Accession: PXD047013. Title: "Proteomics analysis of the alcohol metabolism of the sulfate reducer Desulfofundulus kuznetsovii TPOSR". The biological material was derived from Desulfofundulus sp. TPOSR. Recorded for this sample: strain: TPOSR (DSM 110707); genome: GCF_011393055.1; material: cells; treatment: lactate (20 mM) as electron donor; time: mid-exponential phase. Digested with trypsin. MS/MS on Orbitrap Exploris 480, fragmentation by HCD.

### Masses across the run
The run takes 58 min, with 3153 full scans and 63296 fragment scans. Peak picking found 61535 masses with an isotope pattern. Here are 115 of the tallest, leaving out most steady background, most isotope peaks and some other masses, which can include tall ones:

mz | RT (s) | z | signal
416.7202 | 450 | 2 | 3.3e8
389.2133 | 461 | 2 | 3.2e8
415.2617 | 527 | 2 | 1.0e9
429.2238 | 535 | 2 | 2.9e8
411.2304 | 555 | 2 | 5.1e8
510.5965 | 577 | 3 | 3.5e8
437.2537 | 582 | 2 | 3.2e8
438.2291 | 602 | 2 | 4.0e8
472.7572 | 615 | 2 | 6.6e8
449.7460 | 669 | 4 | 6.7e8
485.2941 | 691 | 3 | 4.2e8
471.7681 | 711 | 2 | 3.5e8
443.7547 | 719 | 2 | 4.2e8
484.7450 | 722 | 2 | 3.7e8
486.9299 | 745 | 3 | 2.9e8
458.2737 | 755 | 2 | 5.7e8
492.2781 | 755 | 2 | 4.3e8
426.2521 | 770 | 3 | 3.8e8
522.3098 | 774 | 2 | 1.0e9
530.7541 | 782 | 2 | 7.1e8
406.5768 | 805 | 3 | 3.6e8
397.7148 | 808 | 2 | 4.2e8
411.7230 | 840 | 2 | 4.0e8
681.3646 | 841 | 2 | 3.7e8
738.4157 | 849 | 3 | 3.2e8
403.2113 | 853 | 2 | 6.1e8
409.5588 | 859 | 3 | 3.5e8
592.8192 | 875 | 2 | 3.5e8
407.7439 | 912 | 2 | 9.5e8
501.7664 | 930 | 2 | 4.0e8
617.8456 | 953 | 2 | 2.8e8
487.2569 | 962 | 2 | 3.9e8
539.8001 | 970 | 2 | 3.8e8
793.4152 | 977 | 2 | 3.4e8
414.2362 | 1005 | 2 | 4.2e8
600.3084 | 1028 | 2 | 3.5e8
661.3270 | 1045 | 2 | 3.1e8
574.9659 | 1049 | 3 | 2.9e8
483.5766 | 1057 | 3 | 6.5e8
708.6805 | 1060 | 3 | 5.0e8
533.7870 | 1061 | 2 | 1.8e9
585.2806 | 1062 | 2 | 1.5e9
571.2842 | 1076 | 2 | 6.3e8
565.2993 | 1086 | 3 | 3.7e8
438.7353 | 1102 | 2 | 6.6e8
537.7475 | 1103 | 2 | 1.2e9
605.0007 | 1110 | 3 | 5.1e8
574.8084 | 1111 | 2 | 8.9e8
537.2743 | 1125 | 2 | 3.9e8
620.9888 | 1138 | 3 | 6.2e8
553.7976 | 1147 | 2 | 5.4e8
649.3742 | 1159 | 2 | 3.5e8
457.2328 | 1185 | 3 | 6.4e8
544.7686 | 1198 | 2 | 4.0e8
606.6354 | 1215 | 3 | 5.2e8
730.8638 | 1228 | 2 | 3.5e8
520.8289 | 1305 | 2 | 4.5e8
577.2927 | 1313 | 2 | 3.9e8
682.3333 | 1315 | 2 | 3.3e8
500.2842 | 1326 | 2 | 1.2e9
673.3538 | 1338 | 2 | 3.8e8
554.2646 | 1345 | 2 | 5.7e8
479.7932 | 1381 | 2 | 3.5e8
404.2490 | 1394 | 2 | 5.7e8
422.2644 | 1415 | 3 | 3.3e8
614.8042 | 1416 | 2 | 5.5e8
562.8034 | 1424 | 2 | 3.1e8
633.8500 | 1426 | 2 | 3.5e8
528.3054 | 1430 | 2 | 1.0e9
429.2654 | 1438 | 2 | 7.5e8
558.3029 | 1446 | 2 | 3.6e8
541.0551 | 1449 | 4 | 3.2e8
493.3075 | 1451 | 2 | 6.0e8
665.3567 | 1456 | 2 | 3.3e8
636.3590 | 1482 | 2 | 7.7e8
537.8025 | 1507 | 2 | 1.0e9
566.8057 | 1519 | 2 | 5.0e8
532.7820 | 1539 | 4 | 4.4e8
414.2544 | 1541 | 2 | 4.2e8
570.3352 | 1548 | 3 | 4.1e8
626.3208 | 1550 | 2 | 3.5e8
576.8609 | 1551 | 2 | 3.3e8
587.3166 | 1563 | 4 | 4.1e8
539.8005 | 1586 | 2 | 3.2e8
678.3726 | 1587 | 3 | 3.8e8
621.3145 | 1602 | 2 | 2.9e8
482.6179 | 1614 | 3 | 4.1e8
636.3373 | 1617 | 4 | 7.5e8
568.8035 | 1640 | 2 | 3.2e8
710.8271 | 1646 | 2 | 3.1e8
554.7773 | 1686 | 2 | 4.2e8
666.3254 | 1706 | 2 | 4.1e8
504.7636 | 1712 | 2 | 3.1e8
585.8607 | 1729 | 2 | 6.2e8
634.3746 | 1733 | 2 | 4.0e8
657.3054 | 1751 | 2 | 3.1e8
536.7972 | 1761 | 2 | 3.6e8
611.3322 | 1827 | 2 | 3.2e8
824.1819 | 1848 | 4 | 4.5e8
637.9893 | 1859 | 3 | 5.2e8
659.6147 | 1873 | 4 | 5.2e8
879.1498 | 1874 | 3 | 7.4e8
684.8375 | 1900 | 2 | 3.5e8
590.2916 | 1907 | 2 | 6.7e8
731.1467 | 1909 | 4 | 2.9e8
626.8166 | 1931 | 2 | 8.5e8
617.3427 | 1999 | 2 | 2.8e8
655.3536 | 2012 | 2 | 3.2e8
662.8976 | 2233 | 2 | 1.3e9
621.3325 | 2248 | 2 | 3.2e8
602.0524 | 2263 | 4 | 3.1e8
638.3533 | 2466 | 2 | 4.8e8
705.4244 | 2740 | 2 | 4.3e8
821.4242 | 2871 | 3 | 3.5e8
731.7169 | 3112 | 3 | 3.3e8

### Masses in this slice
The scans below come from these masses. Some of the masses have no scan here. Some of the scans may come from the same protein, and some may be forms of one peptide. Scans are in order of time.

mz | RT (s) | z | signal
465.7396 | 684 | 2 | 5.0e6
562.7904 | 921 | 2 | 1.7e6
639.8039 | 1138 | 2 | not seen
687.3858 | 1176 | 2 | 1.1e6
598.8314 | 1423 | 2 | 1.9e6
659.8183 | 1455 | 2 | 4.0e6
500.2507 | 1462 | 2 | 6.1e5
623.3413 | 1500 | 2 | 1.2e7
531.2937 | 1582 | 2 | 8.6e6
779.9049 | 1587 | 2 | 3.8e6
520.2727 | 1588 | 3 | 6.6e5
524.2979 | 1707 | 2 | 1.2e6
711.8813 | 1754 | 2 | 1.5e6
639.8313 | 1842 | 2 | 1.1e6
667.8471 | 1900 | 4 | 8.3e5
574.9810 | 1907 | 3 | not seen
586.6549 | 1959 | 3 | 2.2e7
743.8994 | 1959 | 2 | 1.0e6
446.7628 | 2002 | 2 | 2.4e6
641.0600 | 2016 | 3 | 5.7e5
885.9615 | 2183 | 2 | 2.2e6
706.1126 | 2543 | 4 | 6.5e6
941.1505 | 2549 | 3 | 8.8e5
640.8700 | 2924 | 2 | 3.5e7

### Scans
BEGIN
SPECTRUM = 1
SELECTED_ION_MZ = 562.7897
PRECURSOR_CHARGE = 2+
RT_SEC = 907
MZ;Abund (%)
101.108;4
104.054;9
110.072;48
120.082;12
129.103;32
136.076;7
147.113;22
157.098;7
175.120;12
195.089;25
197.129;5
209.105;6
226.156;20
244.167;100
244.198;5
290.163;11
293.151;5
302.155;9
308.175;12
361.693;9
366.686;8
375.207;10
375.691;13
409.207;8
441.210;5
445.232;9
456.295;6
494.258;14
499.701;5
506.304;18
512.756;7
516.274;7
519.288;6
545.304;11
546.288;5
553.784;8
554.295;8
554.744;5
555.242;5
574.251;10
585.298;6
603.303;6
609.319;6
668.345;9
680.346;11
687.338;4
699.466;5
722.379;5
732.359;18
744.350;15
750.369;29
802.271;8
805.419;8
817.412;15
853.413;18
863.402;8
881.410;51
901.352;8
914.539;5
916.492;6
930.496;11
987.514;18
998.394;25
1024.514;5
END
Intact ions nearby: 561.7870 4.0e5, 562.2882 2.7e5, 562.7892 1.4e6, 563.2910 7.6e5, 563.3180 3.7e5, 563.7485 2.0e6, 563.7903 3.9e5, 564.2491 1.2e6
Assignments: 147.11: y1+ +K, 244.17: y2+ +P, 375.21: y3+ +M, 680.35: y6+ +ASF, 817.41: y7+ +H, 409.21: y7++, 930.50: y8+ +L, 987.51: y9+ +G, 494.26: y9++, 195.09: b2+ +HG, 308.18: b3+ +L, 445.23: b4+ +H, 516.27: b5+ +A, 603.30: b6+ +S, 302.16: b6++, 750.37: b7+ +F, 375.69: b7++, 881.41: b8+ +M, 441.21: b8++, 129.10: y1-H2O+, 226.16: y2-H2O+, 290.16: b3-H2O+, 585.30: b6-H2O+, 293.15: b6-H2O++, 732.36: b7-H2O+, 366.69: b7-H2O++, 863.40: b8-H2O+, 722.38: a7+, 853.41: a8+, 553.78: precursor-H2O++, 209.11: internal-HA, 101.11: Imm-K, 104.05: Imm-M, 110.07: Imm-H, 120.08: Imm-F
Shortlist:
1. HGLHASFMPK, probability 0.99
Source protein: Glutamine synthetase (SAMN02745219_02635, A0A1M6JKN4, Desulfofundulus thermosubterraneus)

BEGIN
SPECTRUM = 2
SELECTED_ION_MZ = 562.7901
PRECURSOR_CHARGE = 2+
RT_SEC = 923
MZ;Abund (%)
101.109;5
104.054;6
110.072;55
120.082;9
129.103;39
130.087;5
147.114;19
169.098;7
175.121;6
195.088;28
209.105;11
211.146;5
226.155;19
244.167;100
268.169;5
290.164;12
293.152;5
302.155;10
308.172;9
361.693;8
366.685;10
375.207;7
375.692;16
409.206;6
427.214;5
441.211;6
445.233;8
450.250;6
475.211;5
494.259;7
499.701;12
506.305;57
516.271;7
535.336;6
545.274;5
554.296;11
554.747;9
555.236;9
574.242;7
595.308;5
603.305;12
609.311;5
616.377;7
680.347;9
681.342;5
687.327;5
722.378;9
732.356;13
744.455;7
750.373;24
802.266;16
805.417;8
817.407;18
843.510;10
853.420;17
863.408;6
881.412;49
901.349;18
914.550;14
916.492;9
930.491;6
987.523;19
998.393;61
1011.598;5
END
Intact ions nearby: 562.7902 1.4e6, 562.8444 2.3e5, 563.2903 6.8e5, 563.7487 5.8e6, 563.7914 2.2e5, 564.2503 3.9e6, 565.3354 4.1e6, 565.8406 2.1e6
The same precursor as scan 1 and at about the same time. Shared peaks include scan 1's y1+, y2+, y3+, y6+, y7+, y7++, y8+ and y9++.
Assignments: 147.11: y1+ +K, 244.17: y2+ +P, 375.21: y3+ +M, 609.31: y5+ +SF, 680.35: y6+ +A, 817.41: y7+ +H, 409.21: y7++, 930.49: y8+ +L, 494.26: y9++ +G, 195.09: b2+ +HG, 308.17: b3+ +L, 445.23: b4+ +H, 516.27: b5+ +A, 603.31: b6+ +S, 302.16: b6++, 750.37: b7+ +F, 375.69: b7++, 881.41: b8+ +M, 441.21: b8++, 129.10: y1-H2O+, 130.09: y1-NH3+, 226.16: y2-H2O+, 290.16: b3-H2O+, 293.15: b6-H2O++, 732.36: b7-H2O+, 366.69: b7-H2O++, 863.41: b8-H2O+, 722.38: a7+, 853.42: a8+, 209.11: internal-HA, 101.11: Imm-K, 104.05: Imm-M, 110.07: Imm-H, 120.08: Imm-F
Shortlist:
1. HGLHASFMPK, probability 0.99
Source protein: Glutamine synthetase (SAMN02745219_02635, A0A1M6JKN4, Desulfofundulus thermosubterraneus)

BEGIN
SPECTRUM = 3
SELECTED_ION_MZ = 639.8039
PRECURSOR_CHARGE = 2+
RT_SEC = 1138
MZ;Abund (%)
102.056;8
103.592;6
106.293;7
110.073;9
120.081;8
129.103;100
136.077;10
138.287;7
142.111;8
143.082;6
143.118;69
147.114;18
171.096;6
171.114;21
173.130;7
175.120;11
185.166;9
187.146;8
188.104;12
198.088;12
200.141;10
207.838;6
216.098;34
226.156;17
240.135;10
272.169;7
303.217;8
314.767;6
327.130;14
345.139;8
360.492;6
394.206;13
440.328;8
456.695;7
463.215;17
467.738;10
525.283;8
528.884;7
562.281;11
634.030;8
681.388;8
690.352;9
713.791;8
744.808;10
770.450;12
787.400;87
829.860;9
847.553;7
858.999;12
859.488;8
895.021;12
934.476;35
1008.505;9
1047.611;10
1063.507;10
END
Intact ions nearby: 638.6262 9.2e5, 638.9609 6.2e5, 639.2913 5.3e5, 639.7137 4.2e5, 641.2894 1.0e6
Assignments: 147.11: y1+ +K, 463.22: y5+, 562.28: y6+ +V, 690.35: y7+ +Q, 787.40: y8+ +P, 394.21: y8++, 934.48: y9+ +F, 467.74: y9++, 1063.51: y10+ +E, 216.10: b2+ +NT, 345.14: b3+ +E, 129.10: y1-H2O+, 198.09: b2-H2O+, 327.13: b3-H2O+, 188.10: a2+, 102.06: Imm-E, 120.08: Imm-F
Shortlist:
1. NTEFPQVGGSDK, probability 0.99
Source protein: Probable membrane transporter protein (SAMN02745219_00280, A0A1M6B285, Desulfofundulus thermosubterraneus)

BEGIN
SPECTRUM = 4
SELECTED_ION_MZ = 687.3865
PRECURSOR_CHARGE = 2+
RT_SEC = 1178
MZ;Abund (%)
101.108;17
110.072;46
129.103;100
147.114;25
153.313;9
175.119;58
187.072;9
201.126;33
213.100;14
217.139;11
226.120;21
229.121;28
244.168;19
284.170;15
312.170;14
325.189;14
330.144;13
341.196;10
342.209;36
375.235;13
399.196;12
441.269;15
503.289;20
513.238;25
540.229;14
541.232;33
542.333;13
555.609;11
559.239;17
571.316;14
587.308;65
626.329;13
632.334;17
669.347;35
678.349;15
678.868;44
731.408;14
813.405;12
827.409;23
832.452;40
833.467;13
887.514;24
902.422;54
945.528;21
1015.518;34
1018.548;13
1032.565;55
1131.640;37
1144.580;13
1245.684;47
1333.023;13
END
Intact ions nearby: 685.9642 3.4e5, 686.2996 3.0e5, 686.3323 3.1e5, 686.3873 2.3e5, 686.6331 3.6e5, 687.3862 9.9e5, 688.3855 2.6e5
Assignments: 147.11: y1+ +K, 503.29: y4+ +QLD, 632.33: y5+ +E, 731.41: y6+ +V, 832.45: y7+ +T, 945.53: y8+ +I, 1032.57: y9+ +S, 1131.64: y10+ +V, 1245.68: y11+ +N, 542.33: b5+, 129.10: y1-H2O+, 226.12: b2-NH3+, 325.19: b3-NH3+, 101.11: a1+
Shortlist:
1. KNVSITVEQLDK, probability 0.99
Source protein: Glutamine synthetase (SAMN02745219_02635, A0A1M6JKN4, Desulfofundulus thermosubterraneus)

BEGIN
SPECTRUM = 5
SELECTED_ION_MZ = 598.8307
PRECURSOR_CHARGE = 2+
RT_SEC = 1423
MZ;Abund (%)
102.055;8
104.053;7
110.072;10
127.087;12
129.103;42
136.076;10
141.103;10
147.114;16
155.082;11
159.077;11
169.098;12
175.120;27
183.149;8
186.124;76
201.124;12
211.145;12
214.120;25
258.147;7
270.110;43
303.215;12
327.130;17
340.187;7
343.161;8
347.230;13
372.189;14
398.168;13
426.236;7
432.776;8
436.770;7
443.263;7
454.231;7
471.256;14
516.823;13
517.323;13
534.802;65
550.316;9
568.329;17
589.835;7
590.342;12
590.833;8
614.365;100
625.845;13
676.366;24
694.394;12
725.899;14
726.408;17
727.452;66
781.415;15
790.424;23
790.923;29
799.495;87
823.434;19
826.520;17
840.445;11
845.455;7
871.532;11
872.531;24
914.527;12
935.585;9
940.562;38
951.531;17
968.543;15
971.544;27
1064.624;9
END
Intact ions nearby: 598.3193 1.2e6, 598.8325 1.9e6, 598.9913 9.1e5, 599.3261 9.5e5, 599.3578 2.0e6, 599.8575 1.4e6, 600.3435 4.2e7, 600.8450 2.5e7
Assignments: 147.11: y1+ +K, 347.23: y3+ +TV, 799.50: y7+, 914.53: y8+ +D, 971.54: y9+ +G, 534.80: y10++ +P, 398.17: b5+, 129.10: y1-H2O+, 102.06: Imm-E
Shortlist:
1. AGPGDPELITVK, probability 0.99
Source protein: Cobalt-precorrin 4 C11-methyltransferase (SAMN02745219_00952, A0A1M6DL96, Desulfofundulus thermosubterraneus)

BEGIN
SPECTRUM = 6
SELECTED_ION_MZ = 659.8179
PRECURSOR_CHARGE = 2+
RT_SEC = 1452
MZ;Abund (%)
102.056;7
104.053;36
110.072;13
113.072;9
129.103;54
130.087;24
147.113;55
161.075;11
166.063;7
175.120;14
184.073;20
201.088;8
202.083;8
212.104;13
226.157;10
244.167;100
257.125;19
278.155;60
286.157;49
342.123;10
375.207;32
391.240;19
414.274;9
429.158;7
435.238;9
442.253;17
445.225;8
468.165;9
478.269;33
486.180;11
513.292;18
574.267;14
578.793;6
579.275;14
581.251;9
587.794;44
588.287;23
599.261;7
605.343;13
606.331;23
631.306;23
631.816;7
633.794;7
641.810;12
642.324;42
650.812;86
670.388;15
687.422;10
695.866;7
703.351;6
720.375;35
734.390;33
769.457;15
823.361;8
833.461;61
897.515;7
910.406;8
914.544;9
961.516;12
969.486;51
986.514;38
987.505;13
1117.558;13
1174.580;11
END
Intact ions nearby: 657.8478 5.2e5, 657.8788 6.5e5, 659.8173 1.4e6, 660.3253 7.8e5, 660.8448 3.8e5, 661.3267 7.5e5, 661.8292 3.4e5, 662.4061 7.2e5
Assignments: 147.11: y1+ +K, 278.16: y2+ +M, 391.24: y3+ +L, 478.27: y4+ +S, 606.33: y5+ +Q, 720.38: y6+ +N, 833.46: y7+ +L, 986.51: y8+ +H[Oxidation], 1117.56: y9+ +M, 1174.58: y10+ +G, 587.79: y10++, 631.31: y11++ +S, 202.08: b3+ +GSG, 486.18: b5+ +MH[Oxidation], 599.26: b6+ +L, 129.10: y1-H2O+, 130.09: y1-NH3+, 703.35: y6-NH3+, 969.49: y8-NH3+, 578.79: y10-H2O++, 579.28: y10-NH3++, 184.07: b3-H2O+, 468.17: b5-H2O+, 581.25: b6-H2O+, 823.36: b8-H2O+, 650.81: precursor-H2O++, 342.12: internal-GMH[Oxidation], 429.16: internal-SGMH[Oxidation], 104.05: Imm-M, 110.07: Imm-H
Shortlist:
1. GSGMH[Oxidation]LNQSLMK, probability 0.99
Source protein: Glutamine synthetase (SAMN02745219_02635, A0A1M6JKN4, Desulfofundulus thermosubterraneus)

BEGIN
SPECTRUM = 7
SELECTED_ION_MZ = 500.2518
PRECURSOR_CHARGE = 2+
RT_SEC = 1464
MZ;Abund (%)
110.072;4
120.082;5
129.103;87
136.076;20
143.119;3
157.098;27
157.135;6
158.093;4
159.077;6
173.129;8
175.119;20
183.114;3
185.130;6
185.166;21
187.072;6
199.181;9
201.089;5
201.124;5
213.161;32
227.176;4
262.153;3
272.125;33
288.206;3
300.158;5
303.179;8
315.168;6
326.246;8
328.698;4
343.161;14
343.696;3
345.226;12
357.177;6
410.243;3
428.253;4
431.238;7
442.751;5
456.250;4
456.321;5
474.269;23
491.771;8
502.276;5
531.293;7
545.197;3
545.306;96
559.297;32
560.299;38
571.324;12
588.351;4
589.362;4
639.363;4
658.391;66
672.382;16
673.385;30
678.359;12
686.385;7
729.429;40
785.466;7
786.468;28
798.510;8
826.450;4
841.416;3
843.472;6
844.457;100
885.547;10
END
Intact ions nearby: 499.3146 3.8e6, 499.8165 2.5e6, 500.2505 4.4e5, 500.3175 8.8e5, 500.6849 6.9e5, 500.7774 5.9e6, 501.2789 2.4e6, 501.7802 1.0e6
Assignments: 175.12: y1+ +R, 303.18: y2+ +Q, 531.29: y4+ +LD, 678.36: y5+ +F, 841.42: y6+ +Y, 159.08: b2+ +TG, 158.09: y1-NH3+, 120.08: Imm-F, 136.08: Imm-Y
Shortlist:
1. TGYFLDQR, probability 0.90
Source protein: SAM-dependent methyltransferase (SAMN02745219_01216, A0A1M6EJD5, Desulfofundulus thermosubterraneus)

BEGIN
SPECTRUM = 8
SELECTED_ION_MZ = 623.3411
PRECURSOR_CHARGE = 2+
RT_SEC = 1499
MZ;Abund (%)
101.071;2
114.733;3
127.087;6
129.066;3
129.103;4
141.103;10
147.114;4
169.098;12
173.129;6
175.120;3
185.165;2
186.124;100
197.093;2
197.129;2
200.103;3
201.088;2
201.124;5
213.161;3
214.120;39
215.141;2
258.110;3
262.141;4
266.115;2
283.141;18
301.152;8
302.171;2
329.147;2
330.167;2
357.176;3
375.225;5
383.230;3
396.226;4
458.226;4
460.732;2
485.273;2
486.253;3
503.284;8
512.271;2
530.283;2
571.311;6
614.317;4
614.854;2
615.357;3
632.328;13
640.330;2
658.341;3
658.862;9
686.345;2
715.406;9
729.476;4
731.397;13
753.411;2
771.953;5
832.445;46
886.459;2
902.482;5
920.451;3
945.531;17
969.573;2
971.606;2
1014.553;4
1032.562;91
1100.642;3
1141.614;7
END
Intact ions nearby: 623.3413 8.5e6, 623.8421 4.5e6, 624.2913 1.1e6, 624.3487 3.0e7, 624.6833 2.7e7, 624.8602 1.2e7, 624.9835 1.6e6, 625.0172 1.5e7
Relative to scan 4, this peptide measures about 128.09 Da lighter. Shared peaks include scan 4's y1+, y4+, y5+, y6+, y7+, y8+ and y9+.
Assignments: 147.11: y1+ +K, 262.14: y2+ +D, 375.23: y3+ +L, 503.28: y4+ +Q, 632.33: y5+ +E, 731.40: y6+ +V, 832.45: y7+ +T, 945.53: y8+ +I, 1032.56: y9+ +S, 214.12: b2+ +NV, 301.15: b3+ +S, 129.10: y1-H2O+, 485.27: y4-H2O+, 614.32: y5-H2O+, 1014.55: y9-H2O+, 197.09: b2-NH3+, 283.14: b3-H2O+, 396.23: b4-H2O+, 186.12: a2+, 173.13: internal-SI-CO, 197.13: internal-IT-H2O, 201.12: internal-SI, 215.14: internal-IT, 258.11: internal-EQ, 302.17: internal-SIT, 330.17: internal-TVE, 357.18: internal-VEQ, 458.23: internal-TVEQ, 101.07: Imm-Q
Shortlist:
1. NVSITVEQLDK, probability 0.99
Source protein: Glutamine synthetase (SAMN02745219_02635, A0A1M6JKN4, Desulfofundulus thermosubterraneus)

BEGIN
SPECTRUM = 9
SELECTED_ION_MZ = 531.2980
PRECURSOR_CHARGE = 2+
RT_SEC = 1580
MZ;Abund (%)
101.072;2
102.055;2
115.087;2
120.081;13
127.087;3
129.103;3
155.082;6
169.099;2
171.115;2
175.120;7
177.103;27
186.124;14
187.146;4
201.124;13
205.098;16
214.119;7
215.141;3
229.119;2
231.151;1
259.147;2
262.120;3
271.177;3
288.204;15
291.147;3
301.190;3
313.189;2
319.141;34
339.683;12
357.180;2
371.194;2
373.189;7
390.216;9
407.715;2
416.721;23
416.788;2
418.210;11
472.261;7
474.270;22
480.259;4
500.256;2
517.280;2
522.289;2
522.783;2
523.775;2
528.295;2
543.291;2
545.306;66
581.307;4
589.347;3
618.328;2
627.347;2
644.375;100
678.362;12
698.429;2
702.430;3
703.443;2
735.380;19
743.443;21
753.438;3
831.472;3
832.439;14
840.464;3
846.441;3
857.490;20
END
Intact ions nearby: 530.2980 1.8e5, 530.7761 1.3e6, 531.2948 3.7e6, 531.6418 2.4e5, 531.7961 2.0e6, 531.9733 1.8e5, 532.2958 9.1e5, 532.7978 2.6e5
Assignments: 175.12: y1+ +R, 288.20: y2+ +I, 474.27: y4+ +GE, 545.31: y5+ +A, 644.38: y6+ +V, 743.44: y7+ +V, 857.49: y8+ +N, 205.10: b2+ +GF, 319.14: b3+ +N, 418.21: b4+ +V, 517.28: b5+ +V, 271.18: y2-NH3+, 627.35: y6-NH3+, 840.46: y8-NH3+, 500.26: b5-NH3+, 177.10: a2+, 291.15: a3+, 390.22: a4+, 522.29: precursor-H2O++, 522.78: precursor-NH3++, 171.12: internal-VA, 186.12: internal-NV-CO, 214.12: internal-NV, 262.12: internal-FN, 313.19: internal-NVV, 357.18: internal-VAGE, 371.19: internal-AGEI, 102.06: Imm-E, 120.08: Imm-F
Shortlist:
1. GFNVVAGEIR, probability 0.90
Source protein: Methyl-accepting chemotaxis protein (MCP) signalling domain-containing protein (SAMN02745219_03527, A0A1M6MTV6, Desulfofundulus thermosubterraneus)

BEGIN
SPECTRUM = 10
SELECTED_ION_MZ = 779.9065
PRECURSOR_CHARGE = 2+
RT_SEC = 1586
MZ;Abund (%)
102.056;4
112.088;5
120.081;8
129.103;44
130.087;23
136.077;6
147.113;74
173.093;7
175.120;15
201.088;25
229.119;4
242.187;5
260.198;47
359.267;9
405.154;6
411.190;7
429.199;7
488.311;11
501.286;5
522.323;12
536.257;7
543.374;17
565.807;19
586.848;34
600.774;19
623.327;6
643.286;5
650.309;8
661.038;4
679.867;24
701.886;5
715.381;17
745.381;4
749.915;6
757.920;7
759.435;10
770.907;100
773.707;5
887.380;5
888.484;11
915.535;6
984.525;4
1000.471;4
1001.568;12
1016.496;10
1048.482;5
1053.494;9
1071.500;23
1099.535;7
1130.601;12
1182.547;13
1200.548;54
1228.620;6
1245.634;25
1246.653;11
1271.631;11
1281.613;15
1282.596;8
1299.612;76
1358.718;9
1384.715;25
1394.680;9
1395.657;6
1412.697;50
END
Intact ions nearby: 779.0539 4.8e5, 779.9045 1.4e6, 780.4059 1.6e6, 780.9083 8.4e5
Assignments: 147.11: y1+ +K, 260.20: y2+ +I, 359.27: y3+ +V, 488.31: y4+ +E, 759.44: y6+ +RD, 888.48: y7+ +E, 1001.57: y8+ +L, 501.29: y8++, 1130.60: y9+ +E, 565.81: y9++, 1245.63: y10+ +D, 623.33: y10++, 1358.72: y11+ +L, 679.87: y11++, 715.38: y12++ +A, 201.09: b2+ +EA, 429.20: b4+ +LD, 1071.50: b9+, 536.26: b9++, 1200.55: b10+ +E, 600.77: b10++, 1299.61: b11+ +V, 650.31: b11++, 1412.70: b12+ +I, 129.10: y1-H2O+, 130.09: y1-NH3+, 242.19: y2-H2O+, 984.53: y8-NH3+, 1228.62: y10-NH3+, 411.19: b4-H2O+, 1053.49: b9-H2O+, 1182.55: b10-H2O+, 1281.61: b11-H2O+, 1282.60: b11-NH3+, 1394.68: b12-H2O+, 1395.66: b12-NH3+, 102.06: a1+, 173.09: a2+, 770.91: precursor-H2O++, 229.12: internal-LD, 112.09: Imm-R-NH3
Shortlist:
1. EALDELERDEVIK, probability 0.99
Source protein: Glutamine synthetase (SAMN02745219_02635, A0A1M6JKN4, Desulfofundulus thermosubterraneus)

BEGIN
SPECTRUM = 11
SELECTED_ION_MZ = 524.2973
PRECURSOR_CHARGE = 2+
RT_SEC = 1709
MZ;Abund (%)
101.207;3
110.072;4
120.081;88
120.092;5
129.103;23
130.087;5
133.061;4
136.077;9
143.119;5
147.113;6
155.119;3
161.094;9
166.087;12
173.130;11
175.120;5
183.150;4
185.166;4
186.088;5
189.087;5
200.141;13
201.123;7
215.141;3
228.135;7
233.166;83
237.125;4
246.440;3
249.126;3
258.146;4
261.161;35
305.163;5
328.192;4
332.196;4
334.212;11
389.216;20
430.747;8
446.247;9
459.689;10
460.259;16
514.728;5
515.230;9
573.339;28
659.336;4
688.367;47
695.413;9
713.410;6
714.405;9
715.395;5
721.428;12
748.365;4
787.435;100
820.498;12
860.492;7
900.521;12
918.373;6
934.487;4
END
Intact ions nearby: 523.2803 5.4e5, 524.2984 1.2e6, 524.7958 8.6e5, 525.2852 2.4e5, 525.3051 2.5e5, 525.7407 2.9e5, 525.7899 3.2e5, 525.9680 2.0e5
Assignments: 147.11: y1+ +K, 332.20: y3+ +GQ, 389.22: y4+ +G, 460.26: y5+ +A, 573.34: y6+ +L, 688.37: y7+ +D, 787.44: y8+ +V, 900.52: y9+ +L, 261.16: b2+ +FL, 129.10: y1-H2O+, 130.09: y1-NH3+, 258.15: y2-NH3+, 233.17: a2+, 186.09: internal-GQ, 120.08: Imm-F
Shortlist:
1. FLVDLAGGQK, probability 0.99
Source protein: SAM-dependent methyltransferase (SAMN02745219_01216, A0A1M6EJD5, Desulfofundulus thermosubterraneus)

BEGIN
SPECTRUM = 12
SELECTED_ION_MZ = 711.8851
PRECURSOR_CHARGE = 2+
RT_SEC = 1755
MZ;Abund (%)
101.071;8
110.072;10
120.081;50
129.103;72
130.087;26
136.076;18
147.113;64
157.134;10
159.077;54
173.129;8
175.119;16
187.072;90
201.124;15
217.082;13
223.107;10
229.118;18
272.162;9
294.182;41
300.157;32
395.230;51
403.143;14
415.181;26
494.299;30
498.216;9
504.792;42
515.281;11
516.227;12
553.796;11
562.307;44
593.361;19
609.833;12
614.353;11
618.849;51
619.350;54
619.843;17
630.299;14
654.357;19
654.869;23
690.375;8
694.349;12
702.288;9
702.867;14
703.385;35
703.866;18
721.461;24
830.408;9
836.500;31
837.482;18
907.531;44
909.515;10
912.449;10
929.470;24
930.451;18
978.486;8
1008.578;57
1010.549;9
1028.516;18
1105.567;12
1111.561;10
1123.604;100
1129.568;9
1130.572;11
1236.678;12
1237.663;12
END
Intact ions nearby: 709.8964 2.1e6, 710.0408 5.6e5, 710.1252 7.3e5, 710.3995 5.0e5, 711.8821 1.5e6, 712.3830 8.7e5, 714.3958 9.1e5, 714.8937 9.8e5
Assignments: 147.11: y1+ +K, 294.18: y2+ +F, 395.23: y3+ +T, 494.30: y4+ +V, 593.36: y5+ +V, 721.46: y6+ +K, 836.50: y7+ +D, 907.53: y8+ +A, 1008.58: y9+ +T, 504.79: y9++, 1123.60: y10+ +D, 562.31: y10++, 1236.68: y11+ +L, 618.85: y11++, 654.36: y12++ +A, 187.07: b2+ +DA, 300.16: b3+ +L, 415.18: b4+ +D, 516.23: b5+ +T, 702.29: b7+ +AD, 929.47: b9+ +KV, 1028.52: b10+ +V, 1129.57: b11+ +T, 129.10: y1-H2O+, 130.09: y1-NH3+, 553.80: y10-NH3++, 609.83: y11-H2O++, 498.22: b5-H2O+, 912.45: b9-NH3+, 1111.56: b11-H2O+, 159.08: a2+, 272.16: a3+, 702.87: precursor-H2O++, 173.13: internal-VT-CO, 201.12: internal-VT, 217.08: internal-DT, 229.12: internal-LD, 120.08: Imm-F, 619.35: y11++ isotope, 1130.57: b11+ isotope
Shortlist:
1. DALDTADKVVTFK, probability 0.90
Source protein: Glutamine synthetase (SAMN02745219_02635, A0A1M6JKN4, Desulfofundulus thermosubterraneus)

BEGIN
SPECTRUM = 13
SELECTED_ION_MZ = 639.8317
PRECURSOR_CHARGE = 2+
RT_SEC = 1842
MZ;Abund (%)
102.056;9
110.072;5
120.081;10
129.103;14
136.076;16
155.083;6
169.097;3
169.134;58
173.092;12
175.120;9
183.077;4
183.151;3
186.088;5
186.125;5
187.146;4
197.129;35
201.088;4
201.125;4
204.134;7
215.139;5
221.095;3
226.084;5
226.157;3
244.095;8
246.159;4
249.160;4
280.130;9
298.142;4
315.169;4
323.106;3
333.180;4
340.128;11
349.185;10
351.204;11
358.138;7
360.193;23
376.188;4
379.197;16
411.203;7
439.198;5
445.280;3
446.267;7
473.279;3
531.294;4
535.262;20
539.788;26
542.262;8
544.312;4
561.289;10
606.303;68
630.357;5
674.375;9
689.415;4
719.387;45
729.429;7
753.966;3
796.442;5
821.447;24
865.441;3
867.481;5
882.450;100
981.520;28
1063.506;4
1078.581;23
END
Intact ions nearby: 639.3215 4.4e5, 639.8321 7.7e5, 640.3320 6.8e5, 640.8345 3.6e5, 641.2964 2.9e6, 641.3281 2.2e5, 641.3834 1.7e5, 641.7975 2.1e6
Assignments: 175.12: y1+ +R, 349.19: y3+ +SS, 535.26: y4+ +W, 606.30: y5+ +A, 719.39: y6+ +I, 360.19: y6++, 882.45: y7+ +Y, 981.52: y8+ +V, 1078.58: y9+ +P, 539.79: y9++, 201.09: b2+ +EA, 298.14: b3+ +P, 183.08: b2-H2O+, 280.13: b3-H2O+, 379.20: b4-H2O+, 542.26: b5-H2O+, 102.06: a1+, 173.09: a2+, 169.10: internal-AP, 169.13: internal-PV-CO, 197.13: internal-PV, 473.28: internal-PVYI, 544.31: internal-PVYIA, 136.08: Imm-Y
Shortlist:
1. EAPVYIAWSSR, probability 0.99
Source protein: Glutamine synthetase (SAMN02745219_02635, A0A1M6JKN4, Desulfofundulus thermosubterraneus)

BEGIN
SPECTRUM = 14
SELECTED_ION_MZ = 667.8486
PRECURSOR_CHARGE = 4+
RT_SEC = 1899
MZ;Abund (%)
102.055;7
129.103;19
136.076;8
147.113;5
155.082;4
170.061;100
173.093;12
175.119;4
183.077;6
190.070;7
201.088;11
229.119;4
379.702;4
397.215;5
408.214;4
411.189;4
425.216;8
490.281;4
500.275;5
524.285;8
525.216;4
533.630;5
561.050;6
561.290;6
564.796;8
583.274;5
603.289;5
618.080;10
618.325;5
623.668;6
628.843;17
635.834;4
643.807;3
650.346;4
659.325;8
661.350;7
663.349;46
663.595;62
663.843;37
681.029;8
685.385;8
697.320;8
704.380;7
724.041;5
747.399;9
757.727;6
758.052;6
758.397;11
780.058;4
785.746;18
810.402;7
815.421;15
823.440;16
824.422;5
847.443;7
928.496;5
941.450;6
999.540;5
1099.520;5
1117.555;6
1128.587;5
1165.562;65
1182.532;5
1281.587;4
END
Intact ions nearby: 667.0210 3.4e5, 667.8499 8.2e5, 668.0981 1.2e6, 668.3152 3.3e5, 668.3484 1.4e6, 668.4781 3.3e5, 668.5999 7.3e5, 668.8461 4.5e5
Assignments: 175.12: y1+ +R, 425.22: y3+ +YS, 524.29: y4+ +V, 661.35: y5+ +H, 758.40: y6+ +P, 379.70: y6++, 815.42: y7+ +G, 408.21: y7++, 928.50: y8+ +L, 999.54: y9+ +A, 500.28: y9++, 1128.59: y10+ +E, 564.80: y10++, 628.84: y11++ +K, 685.39: y12++ +I, 490.28: y13+++ +V, 623.67: y16+++ +RDE, 704.38: y18+++ +LE, 747.40: y19+++ +E, 785.75: y20+++ +D, 823.44: y21+++ +L, 201.09: b2+ +EA, 183.08: b2-H2O+, 411.19: b4-H2O+, 1182.53: b10-H2O+, 1281.59: b11-H2O+, 102.06: a1+, 173.09: a2+, 663.35: precursor-H2O++++, 663.60: precursor-NH3++++, 155.08: internal-GP, 229.12: internal-LD, 136.08: Imm-Y, 663.84: precursor-NH3++++ isotope
Shortlist:
1. EALDELERDEVIKEALGPHVYSR, probability 0.99
Source protein: Glutamine synthetase (SAMN02745219_02635, A0A1M6JKN4, Desulfofundulus thermosubterraneus)

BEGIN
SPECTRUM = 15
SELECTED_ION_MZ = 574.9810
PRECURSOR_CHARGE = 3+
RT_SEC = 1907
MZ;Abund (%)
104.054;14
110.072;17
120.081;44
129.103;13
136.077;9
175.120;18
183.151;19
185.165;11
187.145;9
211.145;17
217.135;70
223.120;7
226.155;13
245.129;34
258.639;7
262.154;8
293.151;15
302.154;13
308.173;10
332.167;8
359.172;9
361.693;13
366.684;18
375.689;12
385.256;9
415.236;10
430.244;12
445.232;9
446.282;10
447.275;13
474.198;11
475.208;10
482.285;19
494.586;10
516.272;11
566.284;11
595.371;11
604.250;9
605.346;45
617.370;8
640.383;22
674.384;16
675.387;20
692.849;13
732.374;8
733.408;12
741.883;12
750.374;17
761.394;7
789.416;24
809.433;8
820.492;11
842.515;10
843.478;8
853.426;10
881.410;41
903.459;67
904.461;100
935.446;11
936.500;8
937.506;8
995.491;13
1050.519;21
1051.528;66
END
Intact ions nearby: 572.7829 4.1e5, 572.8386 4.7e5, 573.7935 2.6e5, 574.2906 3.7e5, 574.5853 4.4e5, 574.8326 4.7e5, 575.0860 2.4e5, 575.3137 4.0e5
Compared with scan 2, the neutral mass is about 598.36 Da heavier. Recurring here: that scan's b3+, b4+, b5+, b6++, b7+, b7++ and b8+. Shifted by that mass: that scan's y2+ to 842.52 (y8+ here).
Assignments: 617.37: y6+, 842.52: y8+ +PK, 308.17: b3+ +HGL, 445.23: b4+ +H, 223.12: b4++, 516.27: b5+ +A, 258.64: b5++, 302.15: b6++ +S, 750.37: b7+ +F, 375.69: b7++, 881.41: b8+ +M, 293.15: b6-H2O++, 366.68: b7-H2O++, 415.24: internal-PIFG, 640.38: internal-PKPIFG, 104.05: Imm-M, 110.07: Imm-H, 120.08: Imm-F
Shortlist:
1. HGLHASFMPKPIFGIA, probability 0.99
Source protein: Glutamine synthetase (SAMN02745219_02635, A0A1M6JKN4, Desulfofundulus thermosubterraneus)

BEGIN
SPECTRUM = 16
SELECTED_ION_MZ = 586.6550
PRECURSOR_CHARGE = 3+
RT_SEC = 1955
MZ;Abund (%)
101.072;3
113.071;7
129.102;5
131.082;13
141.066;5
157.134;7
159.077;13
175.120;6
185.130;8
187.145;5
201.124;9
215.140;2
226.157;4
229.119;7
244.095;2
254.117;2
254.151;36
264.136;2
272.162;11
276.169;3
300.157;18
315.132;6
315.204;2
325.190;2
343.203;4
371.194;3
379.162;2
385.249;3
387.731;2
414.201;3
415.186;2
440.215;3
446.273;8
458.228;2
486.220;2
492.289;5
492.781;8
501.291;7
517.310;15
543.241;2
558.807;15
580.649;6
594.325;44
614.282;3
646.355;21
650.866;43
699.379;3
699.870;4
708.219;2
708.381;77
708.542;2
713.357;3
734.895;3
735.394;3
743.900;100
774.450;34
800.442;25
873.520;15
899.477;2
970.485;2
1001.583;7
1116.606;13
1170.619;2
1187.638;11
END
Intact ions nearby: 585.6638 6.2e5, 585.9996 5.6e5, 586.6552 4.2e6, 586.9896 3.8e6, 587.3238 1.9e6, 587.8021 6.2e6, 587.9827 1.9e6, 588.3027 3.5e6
Assignments: 175.12: y1+ +R, 276.17: y2+ +T, 446.27: y4+ +GI, 517.31: y5+ +A, 646.36: y6+ +E, 774.45: y7+ +K, 387.73: y7++, 873.52: y8+ +V, 1001.58: y9+ +Q, 501.29: y9++, 1116.61: y10+ +D, 558.81: y10++, 1187.64: y11+ +A, 594.33: y11++, 650.87: y12++ +I, 708.38: y13++ +D, 743.90: y14++ +A, 800.44: y15++ +L, 159.08: b2+ +GT, 272.16: b3+ +L, 343.20: b4+ +A, 458.23: b5+ +D, 492.29: y9-H2O++, 492.78: y9-NH3++, 1170.62: y11-NH3+, 699.38: y13-H2O++, 699.87: y13-NH3++, 734.90: y14-H2O++, 735.39: y14-NH3++, 141.07: b2-H2O+, 254.15: b3-H2O+, 325.19: b4-H2O+, 440.22: b5-H2O+, 131.08: a2+, 315.20: a4+, 580.65: precursor-H2O+++, 157.13: internal-LA-CO, 185.13: internal-LA, 187.15: internal-TL-CO, 201.12: internal-DI-CO, 215.14: internal-TL, 229.12: internal-DI, 244.10: internal-DQ, 300.16: internal-LAD, 315.13: internal-ADQ, 371.19: internal-ADIA, 414.20: internal-ADQV, 415.19: internal-DIAD, 101.07: Imm-Q
Shortlist:
1. GTLADIADQVKEAGITR, probability 0.99
Source protein: Cobalt-precorrin 4 C11-methyltransferase (SAMN02745219_00952, A0A1M6DL96, Desulfofundulus thermosubterraneus)

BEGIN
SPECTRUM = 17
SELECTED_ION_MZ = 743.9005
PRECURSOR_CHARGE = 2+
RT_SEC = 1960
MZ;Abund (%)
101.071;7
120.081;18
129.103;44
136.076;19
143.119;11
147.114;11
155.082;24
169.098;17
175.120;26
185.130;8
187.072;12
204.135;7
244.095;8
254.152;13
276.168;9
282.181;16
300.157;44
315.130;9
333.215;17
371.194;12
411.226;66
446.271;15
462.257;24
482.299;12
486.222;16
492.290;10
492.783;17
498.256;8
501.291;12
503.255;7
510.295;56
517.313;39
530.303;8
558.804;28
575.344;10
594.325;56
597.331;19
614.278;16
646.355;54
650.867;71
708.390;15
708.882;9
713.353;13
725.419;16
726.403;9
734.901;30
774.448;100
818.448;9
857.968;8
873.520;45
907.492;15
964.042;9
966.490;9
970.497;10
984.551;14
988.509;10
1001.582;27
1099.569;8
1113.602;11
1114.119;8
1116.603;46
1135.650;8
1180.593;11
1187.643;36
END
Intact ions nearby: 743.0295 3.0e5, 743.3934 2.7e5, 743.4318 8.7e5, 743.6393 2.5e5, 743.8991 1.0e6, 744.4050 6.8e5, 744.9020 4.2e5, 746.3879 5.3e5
Relative to scan 16, the neutral mass is about 271.16 Da lighter. The two peak together, so the shorter may have broken off the longer in the ion source. The peaks in common include scan 16's y9+, y9++, y10+, y10++, y11+, y11++, y12++ and y13++. Shifted by that mass: that scan's b5+ to 187.07 (b2+ here).
Assignments: 175.12: y1+ +R, 276.17: y2+ +T, 446.27: y4+ +GI, 517.31: y5+ +A, 646.36: y6+ +E, 774.45: y7+ +K, 873.52: y8+ +V, 1001.58: y9+ +Q, 501.29: y9++, 1116.60: y10+ +D, 558.80: y10++, 1187.64: y11+ +A, 594.33: y11++, 650.87: y12++ +I, 708.39: y13++ +D, 187.07: b2+ +AD, 300.16: b3+ +I, 371.19: b4+ +A, 486.22: b5+ +D, 614.28: b6+ +Q, 713.35: b7+ +V, 970.50: b9+ +KE, 984.55: y9-NH3+, 492.29: y9-H2O++, 492.78: y9-NH3++, 1099.57: y10-NH3+, 734.90: precursor-H2O++, 185.13: internal-IA, 244.10: internal-DQ, 315.13: internal-ADQ, 101.07: Imm-Q
Shortlist:
1. ADIADQVKEAGITR, probability 0.99
Source protein: Cobalt-precorrin 4 C11-methyltransferase (SAMN02745219_00952, A0A1M6DL96, Desulfofundulus thermosubterraneus)

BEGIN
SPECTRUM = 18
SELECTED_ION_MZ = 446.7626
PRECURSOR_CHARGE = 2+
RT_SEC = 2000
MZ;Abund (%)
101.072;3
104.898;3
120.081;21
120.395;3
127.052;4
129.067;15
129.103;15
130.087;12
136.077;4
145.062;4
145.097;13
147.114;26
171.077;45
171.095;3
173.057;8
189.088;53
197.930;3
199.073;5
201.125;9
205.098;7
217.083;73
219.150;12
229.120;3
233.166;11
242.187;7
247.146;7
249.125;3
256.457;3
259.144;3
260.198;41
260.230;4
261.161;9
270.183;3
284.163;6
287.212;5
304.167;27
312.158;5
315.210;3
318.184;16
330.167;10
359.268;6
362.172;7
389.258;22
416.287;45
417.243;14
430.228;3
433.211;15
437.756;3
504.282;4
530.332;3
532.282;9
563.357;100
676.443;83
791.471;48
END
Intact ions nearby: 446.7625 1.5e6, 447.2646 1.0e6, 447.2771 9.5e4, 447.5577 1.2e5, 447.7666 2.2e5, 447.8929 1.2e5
Assignments: 147.11: y1+ +K, 260.20: y2+ +L, 359.27: y3+ +V, 416.29: y4+ +G, 563.36: y5+ +F, 676.44: y6+ +I, 791.47: y7+ +D, 217.08: b2+ +TD, 330.17: b3+ +I, 129.10: y1-H2O+, 130.09: y1-NH3+, 242.19: y2-H2O+, 199.07: b2-H2O+, 312.16: b3-H2O+, 189.09: a2+, 437.76: precursor-H2O++, 201.13: internal-DI-CO, 205.10: internal-FG, 229.12: internal-DI, 233.17: internal-IF-CO, 261.16: internal-IF, 270.18: internal-GVL, 304.17: internal-FGV, 318.18: internal-IFG, 433.21: internal-DIFG, 120.08: Imm-F
Shortlist:
1. TDIFGVLK, probability 0.99
Source protein: Glutamine synthetase (SAMN02745219_02635, A0A1M6JKN4, Desulfofundulus thermosubterraneus)

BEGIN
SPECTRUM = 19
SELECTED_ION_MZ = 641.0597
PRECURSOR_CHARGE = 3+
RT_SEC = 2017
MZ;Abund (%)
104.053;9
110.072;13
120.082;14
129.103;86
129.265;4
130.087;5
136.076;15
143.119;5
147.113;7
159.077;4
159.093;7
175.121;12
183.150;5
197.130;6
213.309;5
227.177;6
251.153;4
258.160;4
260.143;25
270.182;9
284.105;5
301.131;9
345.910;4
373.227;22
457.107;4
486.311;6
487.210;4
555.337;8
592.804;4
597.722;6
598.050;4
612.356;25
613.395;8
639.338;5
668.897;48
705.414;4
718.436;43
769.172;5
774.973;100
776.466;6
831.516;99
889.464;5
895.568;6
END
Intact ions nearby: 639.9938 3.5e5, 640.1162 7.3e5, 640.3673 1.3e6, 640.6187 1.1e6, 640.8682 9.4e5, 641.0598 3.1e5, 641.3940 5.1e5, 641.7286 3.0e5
Assignments: 175.12: y1+ +R, 555.34: y10++, 612.36: y11++ +N, 668.90: y12++ +L, 718.44: y13++ +V, 774.97: y14++ +L, 831.52: y15++ +I, 895.57: y16++ +K, 260.14: b2+ +MK, 373.23: b3+ +I, 486.31: b4+ +L, 227.18: internal-IL, 104.05: Imm-M
Shortlist:
1. MKILVLNGPNLNLLGRR, probability 0.99
Source protein: 3-dehydroquinate dehydratase (aroQ, A0A1M6GI46, Desulfofundulus thermosubterraneus)

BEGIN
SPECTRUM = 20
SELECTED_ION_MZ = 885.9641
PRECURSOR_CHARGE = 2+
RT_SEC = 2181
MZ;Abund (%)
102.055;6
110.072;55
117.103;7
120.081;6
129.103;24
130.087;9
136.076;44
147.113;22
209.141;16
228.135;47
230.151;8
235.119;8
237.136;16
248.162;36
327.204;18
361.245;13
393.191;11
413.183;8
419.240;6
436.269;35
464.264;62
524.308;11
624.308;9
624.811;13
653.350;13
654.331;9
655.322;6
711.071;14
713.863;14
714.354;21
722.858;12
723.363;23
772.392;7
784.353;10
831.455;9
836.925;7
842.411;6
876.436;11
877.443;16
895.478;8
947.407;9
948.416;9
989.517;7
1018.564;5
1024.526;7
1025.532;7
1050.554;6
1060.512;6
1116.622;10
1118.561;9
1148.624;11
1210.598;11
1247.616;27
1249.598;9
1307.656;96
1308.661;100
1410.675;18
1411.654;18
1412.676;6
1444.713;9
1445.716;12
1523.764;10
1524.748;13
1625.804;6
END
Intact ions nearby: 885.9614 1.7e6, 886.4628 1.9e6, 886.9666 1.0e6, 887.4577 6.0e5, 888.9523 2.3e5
Assignments: 147.11: y1+ +K, 248.16: y2+ +T, 361.25: y3+ +L, 524.31: y4+ +Y, 653.35: y5+ +E, 895.48: y7+ +IE, 1024.53: y8+ +E, 1210.60: y9+ +W, 1307.66: y10+ +P, 654.33: y10++, 1444.71: y11+ +H, 722.86: y11++, 772.39: y12++ +V, 228.14: b2+ +VQ, 327.20: b3+ +V, 464.26: b4+ +H, 876.44: b7+ +PWE, 989.52: b8+ +I, 1118.56: b9+ +E, 1247.62: b10+ +E, 624.31: b10++, 1410.68: b11+ +Y, 1523.76: b12+ +L, 129.10: y1-H2O+, 130.09: y1-NH3+, 230.15: y2-H2O+, 713.86: y11-H2O++, 714.35: y11-NH3++, 436.27: a4+, 877.44: precursor-NH3++, 209.14: internal-VH-CO, 235.12: internal-HP, 237.14: internal-VH, 413.18: internal-PWE, 784.35: internal-PWEIEE, 102.06: Imm-E, 110.07: Imm-H, 136.08: Imm-Y, 624.81: b10++ isotope, 1025.53: y8+ isotope, 1308.66: y10+ isotope, 1445.72: y11+ isotope
Shortlist:
1. VQVHPWEIEEYLTK, probability 0.99
Source protein: Glutamine synthetase (SAMN02745219_02635, A0A1M6JKN4, Desulfofundulus thermosubterraneus)

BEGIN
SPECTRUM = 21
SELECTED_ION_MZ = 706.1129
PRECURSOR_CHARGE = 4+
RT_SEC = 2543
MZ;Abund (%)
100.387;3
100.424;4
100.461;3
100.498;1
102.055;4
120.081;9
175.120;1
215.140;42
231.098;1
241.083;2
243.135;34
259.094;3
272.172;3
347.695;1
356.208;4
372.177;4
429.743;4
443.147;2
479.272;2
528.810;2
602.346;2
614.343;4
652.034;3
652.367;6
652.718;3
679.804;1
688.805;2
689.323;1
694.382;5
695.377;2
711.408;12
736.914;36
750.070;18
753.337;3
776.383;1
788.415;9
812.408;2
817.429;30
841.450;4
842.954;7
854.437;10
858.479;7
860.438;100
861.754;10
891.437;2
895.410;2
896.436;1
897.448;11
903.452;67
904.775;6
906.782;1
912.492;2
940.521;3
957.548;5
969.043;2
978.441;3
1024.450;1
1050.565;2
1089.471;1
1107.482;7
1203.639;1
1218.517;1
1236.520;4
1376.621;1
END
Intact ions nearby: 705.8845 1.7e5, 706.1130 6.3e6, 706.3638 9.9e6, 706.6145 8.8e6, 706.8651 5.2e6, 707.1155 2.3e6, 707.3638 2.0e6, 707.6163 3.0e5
Assignments: 175.12: y1+ +R, 272.17: y2+ +P, 711.41: y5+ +PWR, 356.21: y5++, 858.48: y6+ +F, 429.74: y6++, 957.55: y7+ +V, 479.27: y7++, 528.81: y8++ +V, 602.35: y9++ +F, 736.91: y12++ +PAT, 842.95: y14++ +PD, 652.03: y16+++ +LR, 750.07: y18+++ +MY, 788.42: y19+++ +D, 817.43: y20+++ +S, 860.44: y21+++ +E, 903.45: y22+++ +E, 243.14: b2+ +IE, 372.18: b3+ +E, 694.38: y5-NH3+, 347.70: y5-NH3++, 841.45: y6-NH3+, 940.52: y7-NH3+, 912.49: y15-NH3++, 969.04: y16-NH3++, 1050.57: y17-NH3++, 215.14: a2+, 231.10: internal-EE-CO, 241.08: internal-EE-H2O, 259.09: internal-EE, 102.06: Imm-E, 120.08: Imm-F, 652.37: y16+++ isotope
Shortlist:
1. IEESDMYLRPDPATFVVFPWRPR, probability 0.99
Source protein: Glutamine synthetase (SAMN02745219_02635, A0A1M6JKN4, Desulfofundulus thermosubterraneus)

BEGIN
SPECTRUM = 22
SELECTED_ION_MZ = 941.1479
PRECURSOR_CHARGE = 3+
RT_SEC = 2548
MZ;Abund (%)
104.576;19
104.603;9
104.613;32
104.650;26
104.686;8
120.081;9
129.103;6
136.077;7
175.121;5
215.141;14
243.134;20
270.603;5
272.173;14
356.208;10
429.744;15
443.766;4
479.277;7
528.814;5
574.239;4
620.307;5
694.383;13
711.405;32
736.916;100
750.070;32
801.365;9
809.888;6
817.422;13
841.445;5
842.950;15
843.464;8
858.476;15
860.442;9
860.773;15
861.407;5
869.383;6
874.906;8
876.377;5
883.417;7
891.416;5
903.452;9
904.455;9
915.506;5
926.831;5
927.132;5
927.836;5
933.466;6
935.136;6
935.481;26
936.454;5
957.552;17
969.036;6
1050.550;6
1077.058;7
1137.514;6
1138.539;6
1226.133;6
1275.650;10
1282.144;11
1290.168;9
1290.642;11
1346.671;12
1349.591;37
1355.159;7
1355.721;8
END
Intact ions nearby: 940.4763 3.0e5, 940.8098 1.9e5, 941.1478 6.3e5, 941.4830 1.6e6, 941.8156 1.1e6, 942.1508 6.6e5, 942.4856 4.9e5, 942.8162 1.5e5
Same neutral mass as scan 21, in a different charge state and at about the same time. Recurring here: scan 21's y7+, y7++, y8++, y12++, y14++, y20+++, y21+++ and y22+++.
Assignments: 175.12: y1+ +R, 272.17: y2+ +P, 711.41: y5+ +PWR, 356.21: y5++, 858.48: y6+ +F, 429.74: y6++, 957.55: y7+ +V, 479.28: y7++, 528.81: y8++ +V, 736.92: y12++, 842.95: y14++ +PD, 817.42: y20+++, 1290.17: y21++ +E, 860.44: y21+++, 903.45: y22+++ +E, 243.13: b2+ +IE, 574.24: b5+ +ESD, 1137.51: b9+, 1349.59: b11+ +PD, 809.89: b14++ +PAT, 883.42: b15++ +F, 1275.65: b21++, 694.38: y5-NH3+, 841.45: y6-NH3+, 969.04: y16-NH3++, 1050.55: y17-NH3++, 801.37: b14-NH3++, 874.91: b15-NH3++, 215.14: a2+, 935.14: precursor-H2O+++, 935.48: precursor-NH3+++, 120.08: Imm-F, 136.08: Imm-Y, 860.77: y21+++ isotope
Shortlist:
1. IEESDMYLRPDPATFVVFPWRPR, probability 0.99
Source protein: Glutamine synthetase (SAMN02745219_02635, A0A1M6JKN4, Desulfofundulus thermosubterraneus)

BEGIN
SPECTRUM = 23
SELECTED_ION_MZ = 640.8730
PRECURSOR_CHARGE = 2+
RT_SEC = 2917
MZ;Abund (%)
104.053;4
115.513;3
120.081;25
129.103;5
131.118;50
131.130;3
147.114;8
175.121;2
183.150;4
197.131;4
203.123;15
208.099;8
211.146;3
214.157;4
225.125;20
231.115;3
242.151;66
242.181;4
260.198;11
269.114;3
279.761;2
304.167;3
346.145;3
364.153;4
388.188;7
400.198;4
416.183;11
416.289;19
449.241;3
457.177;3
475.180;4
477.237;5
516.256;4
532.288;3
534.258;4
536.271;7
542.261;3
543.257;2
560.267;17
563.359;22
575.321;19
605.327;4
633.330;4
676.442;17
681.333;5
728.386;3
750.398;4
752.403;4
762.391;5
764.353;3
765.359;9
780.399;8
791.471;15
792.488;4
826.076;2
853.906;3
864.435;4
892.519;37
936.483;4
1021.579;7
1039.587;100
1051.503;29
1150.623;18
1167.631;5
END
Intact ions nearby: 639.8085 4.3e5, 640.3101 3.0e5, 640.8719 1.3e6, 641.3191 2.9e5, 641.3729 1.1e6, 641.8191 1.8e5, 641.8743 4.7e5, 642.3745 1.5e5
Against scan 18, this peptide measures about 388.22 Da heavier. The peaks in common include that scan's y1+, y2+, y4+, y5+, y6+ and y7+.
Assignments: 147.11: y1+ +K, 260.20: y2+ +L, 416.29: y4+ +GV, 563.36: y5+ +F, 676.44: y6+ +I, 791.47: y7+ +D, 892.52: y8+ +T, 1039.59: y9+ +F, 242.15: b2+ +LQ, 129.10: y1-H2O+, 1021.58: y9-H2O+, 1150.62: y10-NH3+, 575.32: y10-H2O++, 225.13: b2-NH3+, 214.16: a2+, 304.17: internal-FGV, 364.15: internal-FTD, 477.24: internal-FTDI, 120.08: Imm-F
Shortlist:
1. LQFTDIFGVLK, probability 0.90
Source protein: Glutamine synthetase (SAMN02745219_02635, A0A1M6JKN4, Desulfofundulus thermosubterraneus)

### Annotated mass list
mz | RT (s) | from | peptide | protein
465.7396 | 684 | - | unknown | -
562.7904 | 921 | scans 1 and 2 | HGLHASFMPK | Glutamine synthetase (A0A1M6JKN4)
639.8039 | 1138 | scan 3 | NTEFPQVGGSDK | Probable membrane transporter protein (A0A1M6B285)
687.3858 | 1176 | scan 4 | KNVSITVEQLDK | Glutamine synthetase (A0A1M6JKN4)
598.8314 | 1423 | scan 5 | AGPGDPELITVK | Cobalt-precorrin 4 C11-methyltransferase (A0A1M6DL96)
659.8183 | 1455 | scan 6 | GSGMH[Oxidation]LNQSLMK | Glutamine synthetase (A0A1M6JKN4)
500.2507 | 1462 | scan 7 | TGYFLDQR | SAM-dependent methyltransferase (A0A1M6EJD5)
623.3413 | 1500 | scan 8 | NVSITVEQLDK | Glutamine synthetase (A0A1M6JKN4)
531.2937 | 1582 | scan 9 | GFNVVAGEIR | Methyl-accepting chemotaxis protein (MCP) signalling domain-containing protein (A0A1M6MTV6)
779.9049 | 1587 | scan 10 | EALDELERDEVIK | Glutamine synthetase (A0A1M6JKN4)
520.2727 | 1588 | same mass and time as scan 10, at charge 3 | EALDELERDEVIK | Glutamine synthetase (A0A1M6JKN4)
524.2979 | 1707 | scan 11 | FLVDLAGGQK | SAM-dependent methyltransferase (A0A1M6EJD5)
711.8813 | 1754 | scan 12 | DALDTADKVVTFK | Glutamine synthetase (A0A1M6JKN4)
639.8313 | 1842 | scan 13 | EAPVYIAWSSR | Glutamine synthetase (A0A1M6JKN4)
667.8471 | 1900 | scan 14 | EALDELERDEVIKEALGPHVYSR | Glutamine synthetase (A0A1M6JKN4)
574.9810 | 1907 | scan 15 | HGLHASFMPKPIFGIA | Glutamine synthetase (A0A1M6JKN4)
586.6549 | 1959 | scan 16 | GTLADIADQVKEAGITR | Cobalt-precorrin 4 C11-methyltransferase (A0A1M6DL96)
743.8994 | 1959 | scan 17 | ADIADQVKEAGITR | Cobalt-precorrin 4 C11-methyltransferase (A0A1M6DL96)
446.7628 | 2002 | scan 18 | TDIFGVLK | Glutamine synthetase (A0A1M6JKN4)
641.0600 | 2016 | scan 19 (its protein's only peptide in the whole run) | MKILVLNGPNLNLLGRR | aroQ (rests on one peptide)
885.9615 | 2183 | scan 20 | VQVHPWEIEEYLTK | Glutamine synthetase (A0A1M6JKN4)
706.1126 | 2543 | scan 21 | IEESDMYLRPDPATFVVFPWRPR | Glutamine synthetase (A0A1M6JKN4)
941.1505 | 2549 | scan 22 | IEESDMYLRPDPATFVVFPWRPR | Glutamine synthetase (A0A1M6JKN4)
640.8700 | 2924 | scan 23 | LQFTDIFGVLK | Glutamine synthetase (A0A1M6JKN4)

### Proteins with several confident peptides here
- Scans 1, 2, 4, 6, 8, 10, 12, 13, 14, 15, 18, 20, 21, 22 and 23: 13 peptides of Glutamine synthetase (SAMN02745219_02635, A0A1M6JKN4, Desulfofundulus thermosubterraneus). These scans cover residues 23-44, 63-85, 202-214, 224-251, 303-313, 393-415 and 429-442 of its 443 residues.
- Scans 5, 16 and 17: 3 peptides of Cobalt-precorrin 4 C11-methyltransferase (SAMN02745219_00952, A0A1M6DL96, Desulfofundulus thermosubterraneus). These scans cover residues 7-18 and 202-218 of its 251 residues.
- Scans 7 and 11: 2 peptides of SAM-dependent methyltransferase (SAMN02745219_01216, A0A1M6EJD5, Desulfofundulus thermosubterraneus). These scans cover residues 222-239 of its 425 residues.